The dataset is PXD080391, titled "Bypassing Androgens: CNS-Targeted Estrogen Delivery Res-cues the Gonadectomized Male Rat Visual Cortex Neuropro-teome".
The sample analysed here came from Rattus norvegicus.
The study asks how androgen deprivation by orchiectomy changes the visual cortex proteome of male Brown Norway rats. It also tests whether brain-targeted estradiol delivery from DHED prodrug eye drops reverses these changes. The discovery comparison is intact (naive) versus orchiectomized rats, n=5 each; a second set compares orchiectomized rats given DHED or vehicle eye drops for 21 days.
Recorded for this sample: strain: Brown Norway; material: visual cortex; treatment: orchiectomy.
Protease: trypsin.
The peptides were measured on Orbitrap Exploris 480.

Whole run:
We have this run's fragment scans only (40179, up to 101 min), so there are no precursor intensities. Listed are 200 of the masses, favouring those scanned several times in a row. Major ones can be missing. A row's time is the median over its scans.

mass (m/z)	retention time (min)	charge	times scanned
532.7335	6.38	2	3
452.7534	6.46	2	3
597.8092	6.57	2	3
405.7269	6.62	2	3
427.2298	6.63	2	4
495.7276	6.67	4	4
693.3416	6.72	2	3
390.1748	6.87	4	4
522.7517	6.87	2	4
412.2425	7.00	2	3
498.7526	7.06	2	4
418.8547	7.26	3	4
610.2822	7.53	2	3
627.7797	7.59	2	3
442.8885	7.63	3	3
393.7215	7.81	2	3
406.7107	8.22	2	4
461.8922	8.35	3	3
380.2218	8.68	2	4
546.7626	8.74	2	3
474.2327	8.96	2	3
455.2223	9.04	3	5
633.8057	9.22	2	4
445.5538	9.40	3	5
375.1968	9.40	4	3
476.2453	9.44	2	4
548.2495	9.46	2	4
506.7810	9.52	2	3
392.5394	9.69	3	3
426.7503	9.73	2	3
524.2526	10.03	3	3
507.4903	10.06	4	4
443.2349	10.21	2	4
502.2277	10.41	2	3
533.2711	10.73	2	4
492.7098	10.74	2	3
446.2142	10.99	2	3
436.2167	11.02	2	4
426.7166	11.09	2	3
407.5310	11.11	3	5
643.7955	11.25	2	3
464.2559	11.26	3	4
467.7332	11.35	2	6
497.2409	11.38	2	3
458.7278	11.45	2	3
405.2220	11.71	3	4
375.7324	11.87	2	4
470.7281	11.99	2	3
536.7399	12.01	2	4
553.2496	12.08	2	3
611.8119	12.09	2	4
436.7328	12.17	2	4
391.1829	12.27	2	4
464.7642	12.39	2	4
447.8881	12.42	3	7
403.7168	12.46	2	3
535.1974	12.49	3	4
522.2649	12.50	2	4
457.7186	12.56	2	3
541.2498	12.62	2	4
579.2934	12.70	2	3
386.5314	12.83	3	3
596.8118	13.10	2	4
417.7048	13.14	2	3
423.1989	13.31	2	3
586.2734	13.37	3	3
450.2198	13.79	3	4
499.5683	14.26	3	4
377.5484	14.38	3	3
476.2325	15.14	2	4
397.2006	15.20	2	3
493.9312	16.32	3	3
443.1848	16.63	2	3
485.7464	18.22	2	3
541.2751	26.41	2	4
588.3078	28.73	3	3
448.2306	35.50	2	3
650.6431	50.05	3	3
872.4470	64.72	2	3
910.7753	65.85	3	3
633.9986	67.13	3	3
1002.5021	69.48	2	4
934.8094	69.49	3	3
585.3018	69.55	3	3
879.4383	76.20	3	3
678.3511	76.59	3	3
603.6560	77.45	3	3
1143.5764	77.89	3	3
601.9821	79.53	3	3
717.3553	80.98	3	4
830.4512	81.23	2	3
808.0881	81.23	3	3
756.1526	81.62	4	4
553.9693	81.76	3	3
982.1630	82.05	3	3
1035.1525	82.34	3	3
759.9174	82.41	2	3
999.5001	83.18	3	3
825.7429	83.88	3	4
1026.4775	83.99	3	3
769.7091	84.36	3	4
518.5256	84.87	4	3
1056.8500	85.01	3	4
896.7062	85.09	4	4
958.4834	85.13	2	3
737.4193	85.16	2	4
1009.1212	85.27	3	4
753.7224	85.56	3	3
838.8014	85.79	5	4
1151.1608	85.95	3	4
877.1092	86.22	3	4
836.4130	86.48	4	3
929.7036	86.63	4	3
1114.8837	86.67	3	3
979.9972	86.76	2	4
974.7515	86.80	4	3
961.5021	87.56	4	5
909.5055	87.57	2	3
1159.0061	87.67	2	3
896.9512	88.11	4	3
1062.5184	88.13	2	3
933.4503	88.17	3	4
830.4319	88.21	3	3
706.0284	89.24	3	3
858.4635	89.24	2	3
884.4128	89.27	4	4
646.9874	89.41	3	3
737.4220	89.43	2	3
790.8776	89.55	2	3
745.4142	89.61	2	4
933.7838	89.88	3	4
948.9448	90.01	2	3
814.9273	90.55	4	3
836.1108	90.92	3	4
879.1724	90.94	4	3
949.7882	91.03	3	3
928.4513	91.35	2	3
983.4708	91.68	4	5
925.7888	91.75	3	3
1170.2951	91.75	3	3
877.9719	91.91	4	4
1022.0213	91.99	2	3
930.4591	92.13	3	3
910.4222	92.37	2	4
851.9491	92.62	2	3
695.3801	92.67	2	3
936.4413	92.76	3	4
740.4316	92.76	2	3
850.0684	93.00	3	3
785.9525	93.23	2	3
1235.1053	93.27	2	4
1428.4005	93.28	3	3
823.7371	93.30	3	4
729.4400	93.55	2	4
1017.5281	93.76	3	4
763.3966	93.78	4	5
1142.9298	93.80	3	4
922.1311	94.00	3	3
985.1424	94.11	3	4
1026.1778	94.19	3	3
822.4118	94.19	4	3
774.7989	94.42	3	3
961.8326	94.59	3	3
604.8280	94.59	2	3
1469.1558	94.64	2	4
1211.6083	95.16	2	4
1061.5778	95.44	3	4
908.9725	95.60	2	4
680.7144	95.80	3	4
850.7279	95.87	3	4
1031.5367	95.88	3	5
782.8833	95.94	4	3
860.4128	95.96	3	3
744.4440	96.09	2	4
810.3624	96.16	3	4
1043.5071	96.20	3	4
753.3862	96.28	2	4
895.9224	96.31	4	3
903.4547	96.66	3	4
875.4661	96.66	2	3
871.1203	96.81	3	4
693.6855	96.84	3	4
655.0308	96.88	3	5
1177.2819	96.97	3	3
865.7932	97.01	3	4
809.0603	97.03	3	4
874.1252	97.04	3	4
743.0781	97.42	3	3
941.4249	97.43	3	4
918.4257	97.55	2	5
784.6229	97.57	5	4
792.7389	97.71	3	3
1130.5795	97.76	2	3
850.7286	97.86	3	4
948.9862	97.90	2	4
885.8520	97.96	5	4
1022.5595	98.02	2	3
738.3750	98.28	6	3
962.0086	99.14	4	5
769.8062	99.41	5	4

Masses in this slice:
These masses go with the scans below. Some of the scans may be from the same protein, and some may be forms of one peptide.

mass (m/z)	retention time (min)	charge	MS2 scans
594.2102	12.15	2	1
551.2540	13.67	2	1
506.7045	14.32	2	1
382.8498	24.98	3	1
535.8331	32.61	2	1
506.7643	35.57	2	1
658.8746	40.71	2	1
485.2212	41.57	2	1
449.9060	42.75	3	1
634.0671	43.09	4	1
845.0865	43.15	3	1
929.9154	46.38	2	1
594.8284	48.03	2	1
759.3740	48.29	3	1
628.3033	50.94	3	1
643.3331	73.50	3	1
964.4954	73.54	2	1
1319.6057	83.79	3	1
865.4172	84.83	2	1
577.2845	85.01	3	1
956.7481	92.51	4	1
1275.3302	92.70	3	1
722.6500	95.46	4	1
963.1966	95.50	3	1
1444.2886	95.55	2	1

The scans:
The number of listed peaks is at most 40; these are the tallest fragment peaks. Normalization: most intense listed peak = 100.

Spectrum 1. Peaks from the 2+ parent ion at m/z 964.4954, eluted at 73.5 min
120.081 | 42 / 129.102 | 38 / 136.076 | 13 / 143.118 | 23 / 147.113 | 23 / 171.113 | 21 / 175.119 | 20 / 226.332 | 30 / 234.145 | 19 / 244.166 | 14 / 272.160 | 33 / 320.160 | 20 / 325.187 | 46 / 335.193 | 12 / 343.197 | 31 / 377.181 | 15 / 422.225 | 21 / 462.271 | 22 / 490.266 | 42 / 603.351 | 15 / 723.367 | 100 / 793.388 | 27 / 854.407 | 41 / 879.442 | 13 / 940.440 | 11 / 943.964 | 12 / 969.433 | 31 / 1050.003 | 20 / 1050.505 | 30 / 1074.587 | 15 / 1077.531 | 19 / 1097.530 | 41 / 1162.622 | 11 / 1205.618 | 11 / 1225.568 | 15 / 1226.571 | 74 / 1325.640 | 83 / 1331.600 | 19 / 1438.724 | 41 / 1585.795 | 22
Call: GITAFIVEKDMPGFSTSK
Confidence: confident, 99%
Assignments: imm. F 120.081, y(1)-H2O 129.102, a(2) 143.118, y(1) 147.113, b(2) 171.113, y(2) 234.145, a(3) 244.166, b(3) 272.160, int(TAF) 320.160, b(4)-H2O 325.187, y(3) 335.193, b(4) 343.197, y(4) 422.225, a(5) 462.271, b(5) 490.266, b(6) 603.351, y(7) 723.367, y(8) 854.407, y(16)^2+ 879.442, y(9) 969.433, b(10) 1074.587, y(10) 1097.530, b(11) 1205.618, y(11) 1226.571, y(12) 1325.640, y(13) 1438.724, y(14) 1585.795

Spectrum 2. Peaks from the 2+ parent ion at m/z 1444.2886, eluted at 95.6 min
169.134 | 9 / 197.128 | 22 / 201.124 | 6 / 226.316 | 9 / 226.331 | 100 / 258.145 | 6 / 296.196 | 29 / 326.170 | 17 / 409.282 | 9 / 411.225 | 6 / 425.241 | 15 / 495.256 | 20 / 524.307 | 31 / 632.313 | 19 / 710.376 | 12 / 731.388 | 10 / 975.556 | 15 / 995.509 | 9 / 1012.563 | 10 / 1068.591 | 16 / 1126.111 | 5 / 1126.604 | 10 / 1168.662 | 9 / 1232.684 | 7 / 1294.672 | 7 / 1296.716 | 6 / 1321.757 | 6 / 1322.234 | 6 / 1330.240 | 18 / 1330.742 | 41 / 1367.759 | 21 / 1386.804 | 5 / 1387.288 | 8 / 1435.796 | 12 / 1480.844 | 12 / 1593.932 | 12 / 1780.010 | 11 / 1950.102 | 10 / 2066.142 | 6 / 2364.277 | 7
Call: DIPVVIDADGLWLIAQRPALVHGYQK
Confidence: confident, 99%
Assignments: int(PV-CO) 169.134, int(PV) 197.128, a(2) 201.124, y(2)-NH3 258.145, int(PVV) 296.196, b(3) 326.170, int(IPVV) 409.282, b(4) 425.241, y(4) 495.256, b(5) 524.307, y(5) 632.313, y(6) 731.388, y(17)^2+ 975.556, b(10) 995.509, y(9) 1012.563, y(19)^2+ 1068.591, y(20)^2+ 1126.111, y(20)^2+ isotope 1126.604, y(10) 1168.662, b(12) 1294.672, y(11) 1296.716, y(24)^2+ 1330.240, y(24)^2+ isotope 1330.742, y(12) 1367.759, y(25)^2+ 1386.804, p-NH3^2+ 1435.796, y(13) 1480.844, y(14) 1593.932, y(15) 1780.010, y(17) 1950.102, y(21) 2364.277

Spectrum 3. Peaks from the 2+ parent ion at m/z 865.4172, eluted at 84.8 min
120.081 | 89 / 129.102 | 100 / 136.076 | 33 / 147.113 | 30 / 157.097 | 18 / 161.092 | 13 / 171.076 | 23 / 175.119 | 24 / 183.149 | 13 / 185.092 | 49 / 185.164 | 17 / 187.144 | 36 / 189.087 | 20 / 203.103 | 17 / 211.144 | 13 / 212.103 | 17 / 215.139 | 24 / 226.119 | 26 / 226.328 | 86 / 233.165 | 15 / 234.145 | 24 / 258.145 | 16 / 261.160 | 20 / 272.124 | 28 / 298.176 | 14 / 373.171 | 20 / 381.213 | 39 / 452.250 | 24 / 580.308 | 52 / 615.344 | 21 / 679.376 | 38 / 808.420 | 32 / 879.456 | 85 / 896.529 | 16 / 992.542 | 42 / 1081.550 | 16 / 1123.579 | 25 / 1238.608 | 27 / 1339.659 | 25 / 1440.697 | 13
Call: STTTTDMIAEVGAAFSK
Confidence: confident, 99%
Assignments: imm. F 120.081, y(1)-H2O 129.102, y(1) 147.113, int(VG) 157.097, a(2) 161.092, b(2)-H2O 171.076, int(TT-H2O) 185.092, b(2) 189.087, int(TT) 203.103, y(2) 234.145, b(3)-H2O 272.124, b(4)-H2O 373.171, y(3) 381.213, y(4) 452.250, y(6) 580.308, y(7) 679.376, y(8) 808.420, y(9) 879.456, y(10) 992.542, y(11) 1123.579, y(12) 1238.608, y(13) 1339.659, y(14) 1440.697

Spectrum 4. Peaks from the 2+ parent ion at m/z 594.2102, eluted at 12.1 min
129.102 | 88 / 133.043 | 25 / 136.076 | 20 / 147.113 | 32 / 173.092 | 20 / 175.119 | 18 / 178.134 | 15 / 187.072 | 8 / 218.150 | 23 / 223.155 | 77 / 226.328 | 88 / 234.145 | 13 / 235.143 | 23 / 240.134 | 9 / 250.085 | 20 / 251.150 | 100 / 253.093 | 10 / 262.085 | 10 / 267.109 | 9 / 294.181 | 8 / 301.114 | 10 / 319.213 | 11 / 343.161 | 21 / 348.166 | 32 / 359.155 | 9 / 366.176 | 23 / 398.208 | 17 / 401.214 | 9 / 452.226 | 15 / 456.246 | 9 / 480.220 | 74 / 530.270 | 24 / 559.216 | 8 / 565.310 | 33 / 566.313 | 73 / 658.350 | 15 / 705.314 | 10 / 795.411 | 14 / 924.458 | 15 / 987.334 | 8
Call: EASDKC[+57.0215]SC[+57.0215]C[+57.0215]A
Confidence: possible, 60%
Assignments: imm. C(cam) 133.043, a(2) 173.092, y(2) 250.085, y(8) 987.334

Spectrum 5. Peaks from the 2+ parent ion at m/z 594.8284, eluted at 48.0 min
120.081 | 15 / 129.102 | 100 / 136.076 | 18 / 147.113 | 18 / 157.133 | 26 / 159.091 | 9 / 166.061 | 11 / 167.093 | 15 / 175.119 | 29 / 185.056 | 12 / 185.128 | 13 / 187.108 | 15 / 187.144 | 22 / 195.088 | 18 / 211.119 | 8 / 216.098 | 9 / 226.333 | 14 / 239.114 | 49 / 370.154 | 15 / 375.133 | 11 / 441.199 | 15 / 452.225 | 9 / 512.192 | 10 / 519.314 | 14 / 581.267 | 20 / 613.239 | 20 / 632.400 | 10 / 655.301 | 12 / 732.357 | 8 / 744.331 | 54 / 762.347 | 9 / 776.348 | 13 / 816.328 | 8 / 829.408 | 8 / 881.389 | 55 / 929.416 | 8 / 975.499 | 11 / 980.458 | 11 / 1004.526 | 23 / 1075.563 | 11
Call: LADEQLSSVVK
Confidence: confident, 99%
Assignments: y(1)-H2O 129.102, y(1) 147.113, a(2) 157.133, b(2) 185.128, y(5) 519.314, y(6) 632.400, y(9) 1004.526, y(10) 1075.563
Likely interfering peptide: THMQDLKDVTNNVHYENYR, 4+, precursor 595.03. Ions: y(1) 175.119, b(2) 239.114, b(3) 370.154, y(3) 452.225, y(4) 581.267, b(5) 613.239, y(5) 744.331, y(6) 881.389, y(7) 980.458

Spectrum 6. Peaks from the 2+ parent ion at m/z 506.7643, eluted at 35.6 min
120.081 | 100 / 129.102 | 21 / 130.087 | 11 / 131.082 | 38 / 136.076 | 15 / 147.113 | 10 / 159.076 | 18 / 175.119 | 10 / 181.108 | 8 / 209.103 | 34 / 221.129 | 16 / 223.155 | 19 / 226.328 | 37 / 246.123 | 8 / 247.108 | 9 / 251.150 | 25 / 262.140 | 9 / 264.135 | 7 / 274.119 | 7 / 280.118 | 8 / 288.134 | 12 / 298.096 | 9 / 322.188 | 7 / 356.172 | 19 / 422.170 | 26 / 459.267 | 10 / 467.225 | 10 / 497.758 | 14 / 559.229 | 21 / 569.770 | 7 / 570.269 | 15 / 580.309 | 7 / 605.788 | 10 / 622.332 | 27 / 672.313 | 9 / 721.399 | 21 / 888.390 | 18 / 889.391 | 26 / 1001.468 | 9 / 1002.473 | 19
Call: QYVYNVAR
Confidence: confident, 99%
Assignments: imm. Y 136.076, y(1) 175.119, a(2) 264.135, b(2)-H2O 274.119, y(4) 459.267, p-H2O^2+ 497.758, y(5) 622.332, y(6) 721.399
Likely interfering peptide: GTFAHLSELHC[+57.0215]DK, 3+, precursor 505.57. Ions: y(1) 147.113, b(2) 159.076, y(2) 262.140, y(3) 422.170, y(4) 559.229, y(5) 672.313, y(7) 888.390, y(8) 1001.468

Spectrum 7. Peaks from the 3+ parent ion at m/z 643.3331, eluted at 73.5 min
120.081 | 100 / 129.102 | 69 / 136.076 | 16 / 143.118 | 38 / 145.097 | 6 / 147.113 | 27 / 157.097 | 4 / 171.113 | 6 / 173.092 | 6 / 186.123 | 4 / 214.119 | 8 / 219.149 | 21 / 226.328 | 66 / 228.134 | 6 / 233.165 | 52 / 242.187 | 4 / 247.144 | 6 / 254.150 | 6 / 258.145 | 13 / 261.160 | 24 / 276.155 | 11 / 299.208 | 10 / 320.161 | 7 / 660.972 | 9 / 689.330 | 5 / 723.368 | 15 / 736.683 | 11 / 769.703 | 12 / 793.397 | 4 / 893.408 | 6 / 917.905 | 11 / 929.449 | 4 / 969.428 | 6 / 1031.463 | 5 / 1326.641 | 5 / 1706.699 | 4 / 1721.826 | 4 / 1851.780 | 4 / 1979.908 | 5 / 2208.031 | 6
The same neutral mass as scan 1, at another charge and at about the same time. Shared peaks include that scan's b(2), y(1), y(7) and y(9).
Call: GITAFIVEKDMPGFSTSK
Confidence: probable, 90%
Assignments: imm. F 120.081, y(1)-H2O 129.102, a(2) 143.118, y(1) 147.113, b(2) 171.113, b(3)-H2O 254.150, int(TAF) 320.161, y(7) 723.368, y(14)^2+ 793.397, y(9) 969.428

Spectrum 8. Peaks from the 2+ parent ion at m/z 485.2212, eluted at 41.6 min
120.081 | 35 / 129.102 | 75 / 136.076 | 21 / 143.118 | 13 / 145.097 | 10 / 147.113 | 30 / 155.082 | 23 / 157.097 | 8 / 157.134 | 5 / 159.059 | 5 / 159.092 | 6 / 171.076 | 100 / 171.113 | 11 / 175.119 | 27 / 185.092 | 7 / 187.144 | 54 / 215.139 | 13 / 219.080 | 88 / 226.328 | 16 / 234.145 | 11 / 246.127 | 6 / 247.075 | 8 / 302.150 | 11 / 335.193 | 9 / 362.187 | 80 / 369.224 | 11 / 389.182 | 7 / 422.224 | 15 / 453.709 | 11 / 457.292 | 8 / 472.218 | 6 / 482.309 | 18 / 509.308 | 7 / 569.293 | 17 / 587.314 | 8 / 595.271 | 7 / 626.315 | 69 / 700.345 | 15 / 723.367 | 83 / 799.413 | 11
Relative to scan 1, the neutral mass is about 958.55 Da lighter. Recurring here: that scan's y(1), y(2), y(3), y(4) and y(7). Shifted by that mass: scan 1's b(11) to 247.075 (b(2) here).
Call: DMPGFSTSK
Confidence: confident, 99%
Assignments: imm. F 120.081, y(1)-H2O 129.102, y(1) 147.113, int(PG) 155.082, a(2) 219.080, y(2) 234.145, b(2) 247.075, int(PGF) 302.150, y(3) 335.193, y(7)^2+ 362.187, int(PGFS) 389.182, y(4) 422.224, y(5) 569.293, y(6) 626.315, y(7) 723.367

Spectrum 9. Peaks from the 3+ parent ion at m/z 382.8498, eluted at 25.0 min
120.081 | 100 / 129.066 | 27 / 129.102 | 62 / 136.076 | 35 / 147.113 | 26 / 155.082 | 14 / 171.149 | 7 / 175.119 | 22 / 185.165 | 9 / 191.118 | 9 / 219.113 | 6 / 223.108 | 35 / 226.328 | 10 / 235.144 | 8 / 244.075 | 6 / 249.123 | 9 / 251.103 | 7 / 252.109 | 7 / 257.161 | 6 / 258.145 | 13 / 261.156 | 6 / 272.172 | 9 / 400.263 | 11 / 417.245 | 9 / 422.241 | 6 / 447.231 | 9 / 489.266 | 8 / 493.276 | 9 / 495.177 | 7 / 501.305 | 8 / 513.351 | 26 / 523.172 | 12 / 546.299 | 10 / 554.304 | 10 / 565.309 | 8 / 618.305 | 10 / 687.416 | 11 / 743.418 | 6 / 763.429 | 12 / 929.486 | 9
Call: EC[+57.0215]NHLAFQK
Confidence: confident, 99%
Assignments: imm. F 120.081, y(1)-H2O 129.102, y(1) 147.113, y(2)-H2O 257.161, y(2)-NH3 258.145, y(3) 422.241, y(4) 493.276, b(4)-H2O 523.172, y(6) 743.418

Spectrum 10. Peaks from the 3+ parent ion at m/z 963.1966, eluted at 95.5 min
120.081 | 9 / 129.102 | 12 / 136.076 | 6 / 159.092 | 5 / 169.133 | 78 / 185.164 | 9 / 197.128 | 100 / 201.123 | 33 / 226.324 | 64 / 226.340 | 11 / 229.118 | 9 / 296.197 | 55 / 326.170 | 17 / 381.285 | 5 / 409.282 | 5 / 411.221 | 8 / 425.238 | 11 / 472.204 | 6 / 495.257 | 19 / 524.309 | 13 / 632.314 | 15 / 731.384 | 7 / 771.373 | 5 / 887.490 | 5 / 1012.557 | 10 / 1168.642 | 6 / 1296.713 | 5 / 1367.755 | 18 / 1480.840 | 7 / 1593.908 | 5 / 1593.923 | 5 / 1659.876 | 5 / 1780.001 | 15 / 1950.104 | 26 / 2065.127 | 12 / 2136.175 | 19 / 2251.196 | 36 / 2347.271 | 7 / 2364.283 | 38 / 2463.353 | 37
The same neutral mass as scan 2, in a different charge state and at about the same time. The peaks in common include that scan's y(9), y(11), y(12), y(13), y(14), y(15), y(17) and y(21).
Call: DIPVVIDADGLWLIAQRPALVHGYQK
Confidence: confident, 99%
Assignments: y(1)-H2O 129.102, imm. Y 136.076, imm. W 159.092, int(PV-CO) 169.133, int(PV) 197.128, a(2) 201.123, b(2) 229.118, int(PVV) 296.197, b(3) 326.170, int(IPVV) 409.282, b(4) 425.238, y(4) 495.257, b(5) 524.309, y(5) 632.314, y(6) 731.384, y(9) 1012.557, y(11) 1296.713, y(12) 1367.755, y(13) 1480.840, y(14) 1593.923, y(15) 1780.001, y(17) 1950.104, y(18) 2065.127, y(19) 2136.175, y(20) 2251.196, y(21)-NH3 2347.271, y(21) 2364.283, y(22) 2463.353

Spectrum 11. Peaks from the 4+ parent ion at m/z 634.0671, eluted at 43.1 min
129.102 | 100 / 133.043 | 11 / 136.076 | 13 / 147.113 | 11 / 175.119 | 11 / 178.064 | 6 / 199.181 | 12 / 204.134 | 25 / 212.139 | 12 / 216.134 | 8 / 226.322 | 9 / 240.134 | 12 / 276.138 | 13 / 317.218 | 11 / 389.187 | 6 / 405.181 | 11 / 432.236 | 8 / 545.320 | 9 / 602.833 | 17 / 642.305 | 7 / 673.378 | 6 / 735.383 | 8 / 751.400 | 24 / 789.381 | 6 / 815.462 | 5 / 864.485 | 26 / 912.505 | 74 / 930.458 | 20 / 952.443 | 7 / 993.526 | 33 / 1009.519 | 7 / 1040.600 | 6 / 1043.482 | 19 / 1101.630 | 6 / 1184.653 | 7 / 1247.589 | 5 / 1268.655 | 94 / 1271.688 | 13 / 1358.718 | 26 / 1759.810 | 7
Call: EKETATLNC[+57.0215]QSSGSKPAAQLAWR
Confidence: probable, 90%
Assignments: imm. C(cam) 133.043, y(1) 175.119, b(2)-H2O 240.134, y(3) 432.236, y(4) 545.320, b(6)-H2O 642.305, y(5) 673.378, y(14)-NH3^2+ 735.383, y(8) 912.505, y(9) 1040.600, y(11) 1184.653, y(12) 1271.688, y(13) 1358.718

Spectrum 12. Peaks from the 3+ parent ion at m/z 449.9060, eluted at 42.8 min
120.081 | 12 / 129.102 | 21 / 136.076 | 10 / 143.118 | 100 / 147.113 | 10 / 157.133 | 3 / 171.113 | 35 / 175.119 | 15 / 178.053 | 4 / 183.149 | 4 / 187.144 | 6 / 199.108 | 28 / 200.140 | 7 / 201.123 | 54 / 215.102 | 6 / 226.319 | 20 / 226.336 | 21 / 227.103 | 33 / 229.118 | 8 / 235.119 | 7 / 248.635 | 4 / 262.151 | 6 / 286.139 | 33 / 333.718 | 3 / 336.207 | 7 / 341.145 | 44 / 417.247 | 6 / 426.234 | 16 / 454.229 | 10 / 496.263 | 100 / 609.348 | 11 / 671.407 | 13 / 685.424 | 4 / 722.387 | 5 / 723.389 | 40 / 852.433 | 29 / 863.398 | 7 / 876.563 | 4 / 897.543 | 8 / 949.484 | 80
Call: AVDIPENIPHSR
Confidence: confident, 99%
Assignments: a(2) 143.118, b(2) 171.113, y(1) 175.119, int(PE-CO) 199.108, int(DI-CO) 201.123, int(VD) 215.102, int(PE) 227.103, int(DI) 229.118, int(PH) 235.119, y(4)^2+ 248.635, y(2) 262.151, b(3) 286.139, int(PEN) 341.145, int(IPEN) 454.229, y(4) 496.263, y(5) 609.348, y(6) 723.389

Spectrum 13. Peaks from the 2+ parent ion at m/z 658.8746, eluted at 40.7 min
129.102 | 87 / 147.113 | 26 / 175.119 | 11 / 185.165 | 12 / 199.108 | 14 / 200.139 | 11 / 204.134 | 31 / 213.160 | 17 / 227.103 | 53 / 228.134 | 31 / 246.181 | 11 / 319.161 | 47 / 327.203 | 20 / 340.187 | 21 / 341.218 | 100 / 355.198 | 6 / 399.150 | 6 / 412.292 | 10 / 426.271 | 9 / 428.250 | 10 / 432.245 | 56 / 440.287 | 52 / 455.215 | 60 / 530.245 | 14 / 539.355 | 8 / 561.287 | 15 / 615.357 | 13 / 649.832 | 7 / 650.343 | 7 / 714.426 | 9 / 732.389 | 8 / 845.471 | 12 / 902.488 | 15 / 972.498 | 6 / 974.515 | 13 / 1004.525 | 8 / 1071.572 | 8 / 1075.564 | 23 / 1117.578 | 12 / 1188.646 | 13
Against scan 5, this peptide measures about 128.09 Da heavier. Shared peaks include that scan's y(1), y(9) and y(10).
Call: KLADEQLSSVVK
Confidence: probable, 90%
Assignments: y(1)-H2O 129.102, y(1) 147.113, y(2) 246.181, b(4) 428.250, b(9) 972.498, y(9) 1004.525, b(10) 1071.572, y(10) 1075.564, y(11) 1188.646
Likely interfering peptide: QASQGMVGQLAAR, 2+, precursor 658.84. Ions: y(1) 175.119, y(6) 615.357, y(7) 714.426, y(8) 845.471, y(9) 902.488, y(11) 1117.578

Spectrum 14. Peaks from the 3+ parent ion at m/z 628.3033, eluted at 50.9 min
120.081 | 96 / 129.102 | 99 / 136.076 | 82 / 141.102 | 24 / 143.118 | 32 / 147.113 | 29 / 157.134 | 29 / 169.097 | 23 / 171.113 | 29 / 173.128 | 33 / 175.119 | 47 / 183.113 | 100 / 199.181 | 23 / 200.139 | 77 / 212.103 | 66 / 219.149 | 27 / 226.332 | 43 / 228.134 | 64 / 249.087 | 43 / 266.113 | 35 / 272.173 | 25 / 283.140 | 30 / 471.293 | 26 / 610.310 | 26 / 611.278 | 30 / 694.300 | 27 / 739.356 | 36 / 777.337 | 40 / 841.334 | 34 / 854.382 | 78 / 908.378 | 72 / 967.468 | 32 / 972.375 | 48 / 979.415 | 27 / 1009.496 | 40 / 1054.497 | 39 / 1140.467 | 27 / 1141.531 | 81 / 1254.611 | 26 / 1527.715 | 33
Call: QVQGSEISSIDEFC[+57.0215]RK
Confidence: confident, 99%
Assignments: imm. F 120.081, y(1)-H2O 129.102, y(1) 147.113, a(2) 200.139, b(2) 228.134, y(4) 610.310, b(6)-H2O 611.278, y(5) 739.356, y(6) 854.382, y(7) 967.468, y(8) 1054.497, y(9) 1141.531, y(10) 1254.611, y(13) 1527.715

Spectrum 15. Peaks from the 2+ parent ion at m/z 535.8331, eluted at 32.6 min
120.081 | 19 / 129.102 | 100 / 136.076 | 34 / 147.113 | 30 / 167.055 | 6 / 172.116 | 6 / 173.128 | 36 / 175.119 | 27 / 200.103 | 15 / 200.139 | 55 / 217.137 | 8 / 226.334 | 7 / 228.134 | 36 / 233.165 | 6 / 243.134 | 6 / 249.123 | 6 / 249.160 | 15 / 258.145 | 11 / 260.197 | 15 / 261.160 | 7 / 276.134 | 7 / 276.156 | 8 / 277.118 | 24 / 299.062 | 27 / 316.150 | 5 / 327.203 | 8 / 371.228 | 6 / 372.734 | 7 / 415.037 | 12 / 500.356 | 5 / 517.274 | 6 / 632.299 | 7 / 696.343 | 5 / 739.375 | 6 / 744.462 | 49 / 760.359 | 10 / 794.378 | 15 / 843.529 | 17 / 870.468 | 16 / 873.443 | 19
Call: NIVPALTSKK
Confidence: probable, 90%
Assignments: y(1)-H2O 129.102, y(1) 147.113, a(2) 200.139, b(2) 228.134, b(3) 327.203, y(7)^2+ 372.734, y(7) 744.462, y(8) 843.529

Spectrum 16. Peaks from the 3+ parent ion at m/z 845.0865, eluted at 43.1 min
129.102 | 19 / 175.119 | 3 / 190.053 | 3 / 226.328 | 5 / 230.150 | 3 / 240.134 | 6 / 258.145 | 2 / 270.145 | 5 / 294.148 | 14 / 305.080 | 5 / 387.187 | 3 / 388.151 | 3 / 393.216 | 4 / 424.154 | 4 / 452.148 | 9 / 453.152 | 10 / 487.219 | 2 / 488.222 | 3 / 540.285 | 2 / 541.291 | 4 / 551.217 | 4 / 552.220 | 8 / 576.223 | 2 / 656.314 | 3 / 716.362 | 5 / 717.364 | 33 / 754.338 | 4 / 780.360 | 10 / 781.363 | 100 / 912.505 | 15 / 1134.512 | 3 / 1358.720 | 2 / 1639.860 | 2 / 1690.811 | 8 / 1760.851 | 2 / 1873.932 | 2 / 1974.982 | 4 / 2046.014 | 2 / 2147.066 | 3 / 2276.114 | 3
Same neutral mass as scan 11, at another charge and at about the same time. Shared peaks include scan 11's y(1), y(8) and y(13).
Call: EKETATLNC[+57.0215]QSSGSKPAAQLAWR
Confidence: probable, 90%
Assignments: y(1) 175.119, a(2) 230.150, b(2)-H2O 240.134, b(2) 258.145, b(3) 387.187, y(20)^3+ 716.362, y(8) 912.505, y(13) 1358.720, y(16) 1760.851, y(17) 1873.932, y(18) 1974.982, y(19) 2046.014, y(20) 2147.066, y(21) 2276.114

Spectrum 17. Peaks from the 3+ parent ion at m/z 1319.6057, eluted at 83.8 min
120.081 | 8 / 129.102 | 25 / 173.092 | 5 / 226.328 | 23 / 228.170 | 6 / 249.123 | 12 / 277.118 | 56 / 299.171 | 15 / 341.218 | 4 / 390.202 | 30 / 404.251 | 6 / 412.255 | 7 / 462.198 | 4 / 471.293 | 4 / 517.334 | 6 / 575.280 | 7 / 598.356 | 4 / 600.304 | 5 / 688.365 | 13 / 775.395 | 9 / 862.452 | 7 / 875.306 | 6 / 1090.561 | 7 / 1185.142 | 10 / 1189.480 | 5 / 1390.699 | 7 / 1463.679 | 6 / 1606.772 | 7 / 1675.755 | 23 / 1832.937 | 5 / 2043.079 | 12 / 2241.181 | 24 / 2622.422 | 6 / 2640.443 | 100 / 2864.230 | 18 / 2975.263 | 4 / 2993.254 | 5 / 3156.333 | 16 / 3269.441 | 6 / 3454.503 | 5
Call: FEIINAIYEPTEEEC[+57.0215]EWKPDEEDEVSEELKEK
Confidence: probable, 90%
Assignments: imm. F 120.081, y(1)-H2O 129.102, a(2) 249.123, b(2) 277.118, int(INA) 299.171, int(IIN) 341.218, b(3) 390.202, y(3) 404.251, int(IINA) 412.255, y(4) 517.334, b(5)-NH3 600.304, b(6) 688.365, y(7) 862.452, y(9) 1090.561, y(12) 1463.679, y(14) 1675.755, y(23) 2864.230, y(24)-H2O 2975.263, y(24) 2993.254, y(25) 3156.333, y(26) 3269.441, y(28) 3454.503

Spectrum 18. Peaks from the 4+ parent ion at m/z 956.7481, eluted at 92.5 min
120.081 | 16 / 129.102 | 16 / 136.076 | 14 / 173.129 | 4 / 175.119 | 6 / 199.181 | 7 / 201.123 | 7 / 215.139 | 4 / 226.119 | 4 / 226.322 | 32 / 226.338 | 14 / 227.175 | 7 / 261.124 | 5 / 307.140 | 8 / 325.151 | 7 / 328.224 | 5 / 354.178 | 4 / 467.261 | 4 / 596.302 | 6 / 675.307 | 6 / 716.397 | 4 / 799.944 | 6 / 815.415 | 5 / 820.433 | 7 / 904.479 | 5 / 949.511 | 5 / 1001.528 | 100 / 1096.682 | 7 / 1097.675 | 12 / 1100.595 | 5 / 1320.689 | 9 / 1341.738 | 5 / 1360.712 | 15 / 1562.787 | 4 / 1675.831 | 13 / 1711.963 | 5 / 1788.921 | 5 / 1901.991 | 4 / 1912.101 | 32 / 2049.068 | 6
Call: ILTFPQQLESYPGSTLFLLGGNSPYVPPSHHSAIR
Confidence: probable, 90%
Assignments: imm. F 120.081, imm. Y 136.076, y(1) 175.119, a(2) 199.181, int(LT) 215.139, int(PQ) 226.119, b(2) 227.175, int(YP) 261.124, b(3) 328.224, int(PQQ) 354.178, int(PQQL) 467.261, int(PQQLE) 596.302, y(8) 904.479, y(9) 1001.528, y(10) 1100.595, b(11) 1320.689, y(12) 1360.712, y(29)^2+ 1562.787, y(16) 1675.831, y(17) 1788.921, y(18) 1901.991, y(19) 2049.068

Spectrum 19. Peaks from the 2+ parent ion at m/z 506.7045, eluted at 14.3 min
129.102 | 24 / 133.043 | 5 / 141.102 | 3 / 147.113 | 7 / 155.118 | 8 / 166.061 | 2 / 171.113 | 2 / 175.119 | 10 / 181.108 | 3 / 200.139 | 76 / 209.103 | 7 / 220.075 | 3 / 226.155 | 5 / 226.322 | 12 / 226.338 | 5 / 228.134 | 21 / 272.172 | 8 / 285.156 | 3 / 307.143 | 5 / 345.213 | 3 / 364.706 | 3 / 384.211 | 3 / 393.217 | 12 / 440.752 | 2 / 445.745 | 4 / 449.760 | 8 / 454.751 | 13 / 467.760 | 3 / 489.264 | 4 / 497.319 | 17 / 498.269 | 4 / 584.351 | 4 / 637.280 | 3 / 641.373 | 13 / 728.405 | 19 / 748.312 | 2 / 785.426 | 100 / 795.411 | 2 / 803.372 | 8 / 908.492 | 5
Call: C[+57.0215]SQGC[+57.0215]IC[+57.0215]K
Confidence: probable, 90%
Assignments: y(1)-H2O 129.102, a(1) 133.043, y(1) 147.113, a(2) 220.075, y(2) 307.143, y(5) 637.280, y(6)-NH3 748.312
Likely interfering peptide: NLGSGSPKPR, 2+, precursor 506.78. Ions: y(1) 175.119, b(2) 228.134, y(2) 272.172, b(3) 285.156, y(4) 497.319, y(5) 584.351, y(6) 641.373, y(7) 728.405, y(8) 785.426

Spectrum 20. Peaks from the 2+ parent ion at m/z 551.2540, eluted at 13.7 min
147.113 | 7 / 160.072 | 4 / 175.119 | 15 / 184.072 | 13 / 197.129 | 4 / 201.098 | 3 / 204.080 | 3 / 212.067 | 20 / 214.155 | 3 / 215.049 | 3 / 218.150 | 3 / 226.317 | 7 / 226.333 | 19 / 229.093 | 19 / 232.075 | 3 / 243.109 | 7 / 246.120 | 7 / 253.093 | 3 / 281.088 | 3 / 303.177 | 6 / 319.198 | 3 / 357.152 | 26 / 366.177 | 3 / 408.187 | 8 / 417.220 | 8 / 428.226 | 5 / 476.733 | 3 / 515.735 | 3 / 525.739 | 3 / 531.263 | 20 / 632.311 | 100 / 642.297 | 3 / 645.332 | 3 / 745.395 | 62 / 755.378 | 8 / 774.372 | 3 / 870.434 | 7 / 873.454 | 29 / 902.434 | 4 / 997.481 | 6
Call: AC[+57.0215]DEGHITAK
Confidence: probable, 90%
Assignments: y(1) 147.113, a(2) 204.080, y(2) 218.150, b(2) 232.075, y(3) 319.198, y(9)^2+ 515.735, y(8) 870.434

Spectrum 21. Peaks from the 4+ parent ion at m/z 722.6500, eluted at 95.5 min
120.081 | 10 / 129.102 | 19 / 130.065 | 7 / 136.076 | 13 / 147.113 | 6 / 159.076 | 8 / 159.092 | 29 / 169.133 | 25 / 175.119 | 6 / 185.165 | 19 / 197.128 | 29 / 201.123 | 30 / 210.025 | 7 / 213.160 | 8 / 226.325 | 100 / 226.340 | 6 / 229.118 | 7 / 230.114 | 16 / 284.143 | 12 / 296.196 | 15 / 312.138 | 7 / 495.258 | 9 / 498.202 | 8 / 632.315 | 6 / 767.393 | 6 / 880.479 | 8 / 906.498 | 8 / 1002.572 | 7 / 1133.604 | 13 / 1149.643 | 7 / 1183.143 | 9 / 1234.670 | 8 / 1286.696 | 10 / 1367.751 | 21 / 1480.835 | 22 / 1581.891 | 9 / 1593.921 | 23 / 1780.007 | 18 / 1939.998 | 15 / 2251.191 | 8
Same neutral mass as scan 10, in a different charge state and at about the same time. Shared peaks include scan 10's b(2), y(4), y(5), y(12), y(13), y(14), y(15) and y(20).
Call: DIPVVIDADGLWLIAQRPALVHGYQK
Confidence: probable, 90%
Assignments: y(1)-H2O 129.102, imm. Y 136.076, y(1) 147.113, imm. W 159.092, a(2) 201.123, b(2) 229.118, int(PVV) 296.196, y(4) 495.258, y(5) 632.315, y(12) 1367.751, y(13) 1480.835, y(14) 1593.921, y(15) 1780.007, y(20) 2251.191

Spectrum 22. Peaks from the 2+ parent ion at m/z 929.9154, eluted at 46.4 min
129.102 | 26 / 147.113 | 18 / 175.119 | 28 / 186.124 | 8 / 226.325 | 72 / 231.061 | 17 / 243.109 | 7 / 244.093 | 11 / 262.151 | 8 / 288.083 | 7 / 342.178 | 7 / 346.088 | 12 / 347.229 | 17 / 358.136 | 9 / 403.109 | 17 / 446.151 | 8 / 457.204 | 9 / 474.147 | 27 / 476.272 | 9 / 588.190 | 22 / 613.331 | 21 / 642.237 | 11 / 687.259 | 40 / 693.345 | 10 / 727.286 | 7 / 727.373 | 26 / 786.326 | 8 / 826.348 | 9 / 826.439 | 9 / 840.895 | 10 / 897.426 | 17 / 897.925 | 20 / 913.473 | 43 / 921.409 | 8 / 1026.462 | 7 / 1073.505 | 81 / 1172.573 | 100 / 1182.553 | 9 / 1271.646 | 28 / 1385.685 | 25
Call: DDDGANVVC[+57.0215]SVNHESLK
Confidence: confident, 99%
Assignments: y(1)-H2O 129.102, y(1) 147.113, b(2) 231.061, int(GAN) 243.109, int(DGA) 244.093, int(DDG) 288.083, int(GANV) 342.178, b(3) 346.088, y(3) 347.229, int(DGAN) 358.136, b(4) 403.109, a(5) 446.151, b(5) 474.147, y(4) 476.272, b(6) 588.190, y(5) 613.331, b(7) 687.259, y(12)^2+ 693.345, y(6) 727.373, b(8) 786.326, y(7) 826.439, y(8) 913.473, p-NH3^2+ 921.409, y(9) 1073.505, y(10) 1172.573, y(11) 1271.646, y(12) 1385.685

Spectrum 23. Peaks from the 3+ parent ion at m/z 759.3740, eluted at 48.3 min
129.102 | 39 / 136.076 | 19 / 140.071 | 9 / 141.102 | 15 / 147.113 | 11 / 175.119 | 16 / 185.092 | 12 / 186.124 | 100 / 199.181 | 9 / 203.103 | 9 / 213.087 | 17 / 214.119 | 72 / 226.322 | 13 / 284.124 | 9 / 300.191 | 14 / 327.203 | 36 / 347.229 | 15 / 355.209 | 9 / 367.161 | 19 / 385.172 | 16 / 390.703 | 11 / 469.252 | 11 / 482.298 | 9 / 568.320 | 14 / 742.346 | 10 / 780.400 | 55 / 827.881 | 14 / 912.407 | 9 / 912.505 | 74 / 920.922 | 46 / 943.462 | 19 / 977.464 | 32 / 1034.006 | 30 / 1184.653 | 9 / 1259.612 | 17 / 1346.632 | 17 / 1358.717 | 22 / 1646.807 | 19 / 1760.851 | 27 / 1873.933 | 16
Compared with scan 16, the neutral mass is about 257.14 Da lighter. Recurring here: that scan's y(1), y(8), y(13), y(16) and y(17).
Call: ETATLNC[+57.0215]QSSGSKPAAQLAWR
Confidence: probable, 90%
Assignments: y(1) 175.119, a(2) 203.103, b(2)-H2O 213.087, b(3)-H2O 284.124, b(4)-H2O 385.172, y(8) 912.505, y(11) 1184.653, y(13) 1358.717, y(15) 1646.807, y(16) 1760.851, y(17) 1873.933

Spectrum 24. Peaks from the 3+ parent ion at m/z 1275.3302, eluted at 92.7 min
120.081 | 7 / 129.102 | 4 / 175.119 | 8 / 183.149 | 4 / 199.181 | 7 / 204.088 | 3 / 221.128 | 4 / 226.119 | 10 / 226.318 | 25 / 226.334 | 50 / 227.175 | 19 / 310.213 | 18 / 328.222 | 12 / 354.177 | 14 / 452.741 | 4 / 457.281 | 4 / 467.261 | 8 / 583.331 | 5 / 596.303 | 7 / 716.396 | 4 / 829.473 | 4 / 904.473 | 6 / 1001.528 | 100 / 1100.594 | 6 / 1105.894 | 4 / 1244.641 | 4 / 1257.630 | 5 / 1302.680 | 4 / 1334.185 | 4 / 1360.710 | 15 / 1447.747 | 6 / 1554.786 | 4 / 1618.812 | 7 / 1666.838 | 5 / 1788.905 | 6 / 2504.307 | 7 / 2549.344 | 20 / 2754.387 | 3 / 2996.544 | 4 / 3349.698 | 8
The same neutral mass as scan 18, in a different charge state and at about the same time. The peaks in common include scan 18's b(2), b(3), y(1), y(8), y(9), y(10), y(12) and y(17).
Call: ILTFPQQLESYPGSTLFLLGGNSPYVPPSHHSAIR
Confidence: probable, 90%
Assignments: imm. F 120.081, y(1) 175.119, a(2) 199.181, int(PQ) 226.119, b(2) 227.175, b(3)-H2O 310.213, b(3) 328.222, int(PQQ) 354.177, y(8)^2+ 452.741, b(4)-H2O 457.281, int(PQQL) 467.261, y(5) 583.331, int(PQQLE) 596.303, y(8) 904.473, y(9) 1001.528, y(10) 1100.594, b(11)-H2O 1302.680, y(25)^2+ 1334.185, y(12) 1360.710, y(13) 1447.747, y(15) 1618.812, y(31)-NH3^2+ 1666.838, y(17) 1788.905, y(24) 2504.307, y(26) 2754.387, y(28) 2996.544, y(31) 3349.698

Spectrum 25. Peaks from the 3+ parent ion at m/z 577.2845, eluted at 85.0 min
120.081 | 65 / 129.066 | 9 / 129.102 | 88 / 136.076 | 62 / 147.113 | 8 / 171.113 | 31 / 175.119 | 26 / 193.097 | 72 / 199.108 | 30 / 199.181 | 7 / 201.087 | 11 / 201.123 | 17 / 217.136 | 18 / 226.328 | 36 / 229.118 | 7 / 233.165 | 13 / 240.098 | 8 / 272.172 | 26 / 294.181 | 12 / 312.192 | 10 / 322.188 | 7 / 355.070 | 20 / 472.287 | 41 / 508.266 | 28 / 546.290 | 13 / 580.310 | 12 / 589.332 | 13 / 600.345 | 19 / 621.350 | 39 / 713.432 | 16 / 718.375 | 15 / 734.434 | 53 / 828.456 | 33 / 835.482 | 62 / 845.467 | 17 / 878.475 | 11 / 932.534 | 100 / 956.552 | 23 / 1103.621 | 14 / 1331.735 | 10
Call: STTTTDMIAEVGAAFSK
Confidence: possible, 60%
Assignments: imm. F 120.081, y(1)-H2O 129.102, y(1) 147.113, y(6) 580.310
Likely interfering peptide: GYPTLLWFR, 2+, precursor 576.81. Ions: y(1) 175.119, y(2) 322.188, y(3) 508.266, y(4) 621.350, y(5) 734.434, y(6) 835.482, y(7) 932.534

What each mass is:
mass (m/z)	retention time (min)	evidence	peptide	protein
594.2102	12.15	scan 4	EASDKC[+57.0215]SC[+57.0215]C[+57.0215]A (uncertain)	Mt2, if the peptide is right
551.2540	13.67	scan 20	AC[+57.0215]DEGHITAK	Ivd
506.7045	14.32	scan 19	C[+57.0215]SQGC[+57.0215]IC[+57.0215]K	Mt2
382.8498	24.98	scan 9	EC[+57.0215]NHLAFQK	Naxd
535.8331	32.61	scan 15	NIVPALTSKK	Naxd
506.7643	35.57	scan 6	QYVYNVAR	Ivd
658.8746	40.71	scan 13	KLADEQLSSVVK	Abhd11
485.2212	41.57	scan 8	DMPGFSTSK	Ivd
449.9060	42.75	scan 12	AVDIPENIPHSR	Abhd11
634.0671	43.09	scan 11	EKETATLNC[+57.0215]QSSGSKPAAQLAWR	Cadm3
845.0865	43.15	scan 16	EKETATLNC[+57.0215]QSSGSKPAAQLAWR	Cadm3
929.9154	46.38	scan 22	DDDGANVVC[+57.0215]SVNHESLK	Cadm3
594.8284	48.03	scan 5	LADEQLSSVVK	Abhd11
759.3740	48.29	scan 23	ETATLNC[+57.0215]QSSGSKPAAQLAWR	Cadm3
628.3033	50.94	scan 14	QVQGSEISSIDEFC[+57.0215]RK	Vps28
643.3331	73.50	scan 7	GITAFIVEKDMPGFSTSK	Ivd
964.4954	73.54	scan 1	GITAFIVEKDMPGFSTSK	Ivd
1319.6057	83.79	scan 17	FEIINAIYEPTEEEC[+57.0215]EWKPDEEDEVSEELKEK	Nap1l1
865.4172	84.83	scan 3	STTTTDMIAEVGAAFSK	Naxd
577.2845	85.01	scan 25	STTTTDMIAEVGAAFSK (uncertain)	Naxd, if the peptide is right
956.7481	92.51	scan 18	ILTFPQQLESYPGSTLFLLGGNSPYVPPSHHSAIR	Abhd11
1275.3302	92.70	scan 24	ILTFPQQLESYPGSTLFLLGGNSPYVPPSHHSAIR	Abhd11
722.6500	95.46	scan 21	DIPVVIDADGLWLIAQRPALVHGYQK	Naxd
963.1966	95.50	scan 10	DIPVVIDADGLWLIAQRPALVHGYQK	Naxd
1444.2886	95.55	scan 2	DIPVVIDADGLWLIAQRPALVHGYQK	Naxd

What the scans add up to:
- Scans 1, 6, 7, 8 and 20: 4 peptides of Isovaleryl-CoA dehydrogenase, mitochondrial (Ivd, P12007). These scans cover residues 222-239 and 339-356 of its 424 residues.
- Scans 2, 3, 9, 10, 15 and 21: 4 peptides of ATP-dependent (S)-NAD(P)H-hydrate dehydratase (Naxd, D4AAT7). These scans cover residues 55-64, 171-196, 311-319 and 323-339 of its 343 residues. Scan 25 may belong here too.
- Scans 5, 12, 13, 18 and 24: 4 peptides of sn-1-specific diacylglycerol lipase ABHD11 (Abhd11, A0A8I6AS56). These scans cover residues 213-224, 227-238 and 273-307 of its 342 residues.
- Scans 11, 16, 22 and 23: 3 peptides of Cell adhesion molecule 3 (Cadm3, Q1WIM3). These scans cover residues 142-164 and 199-215 of its 396 residues.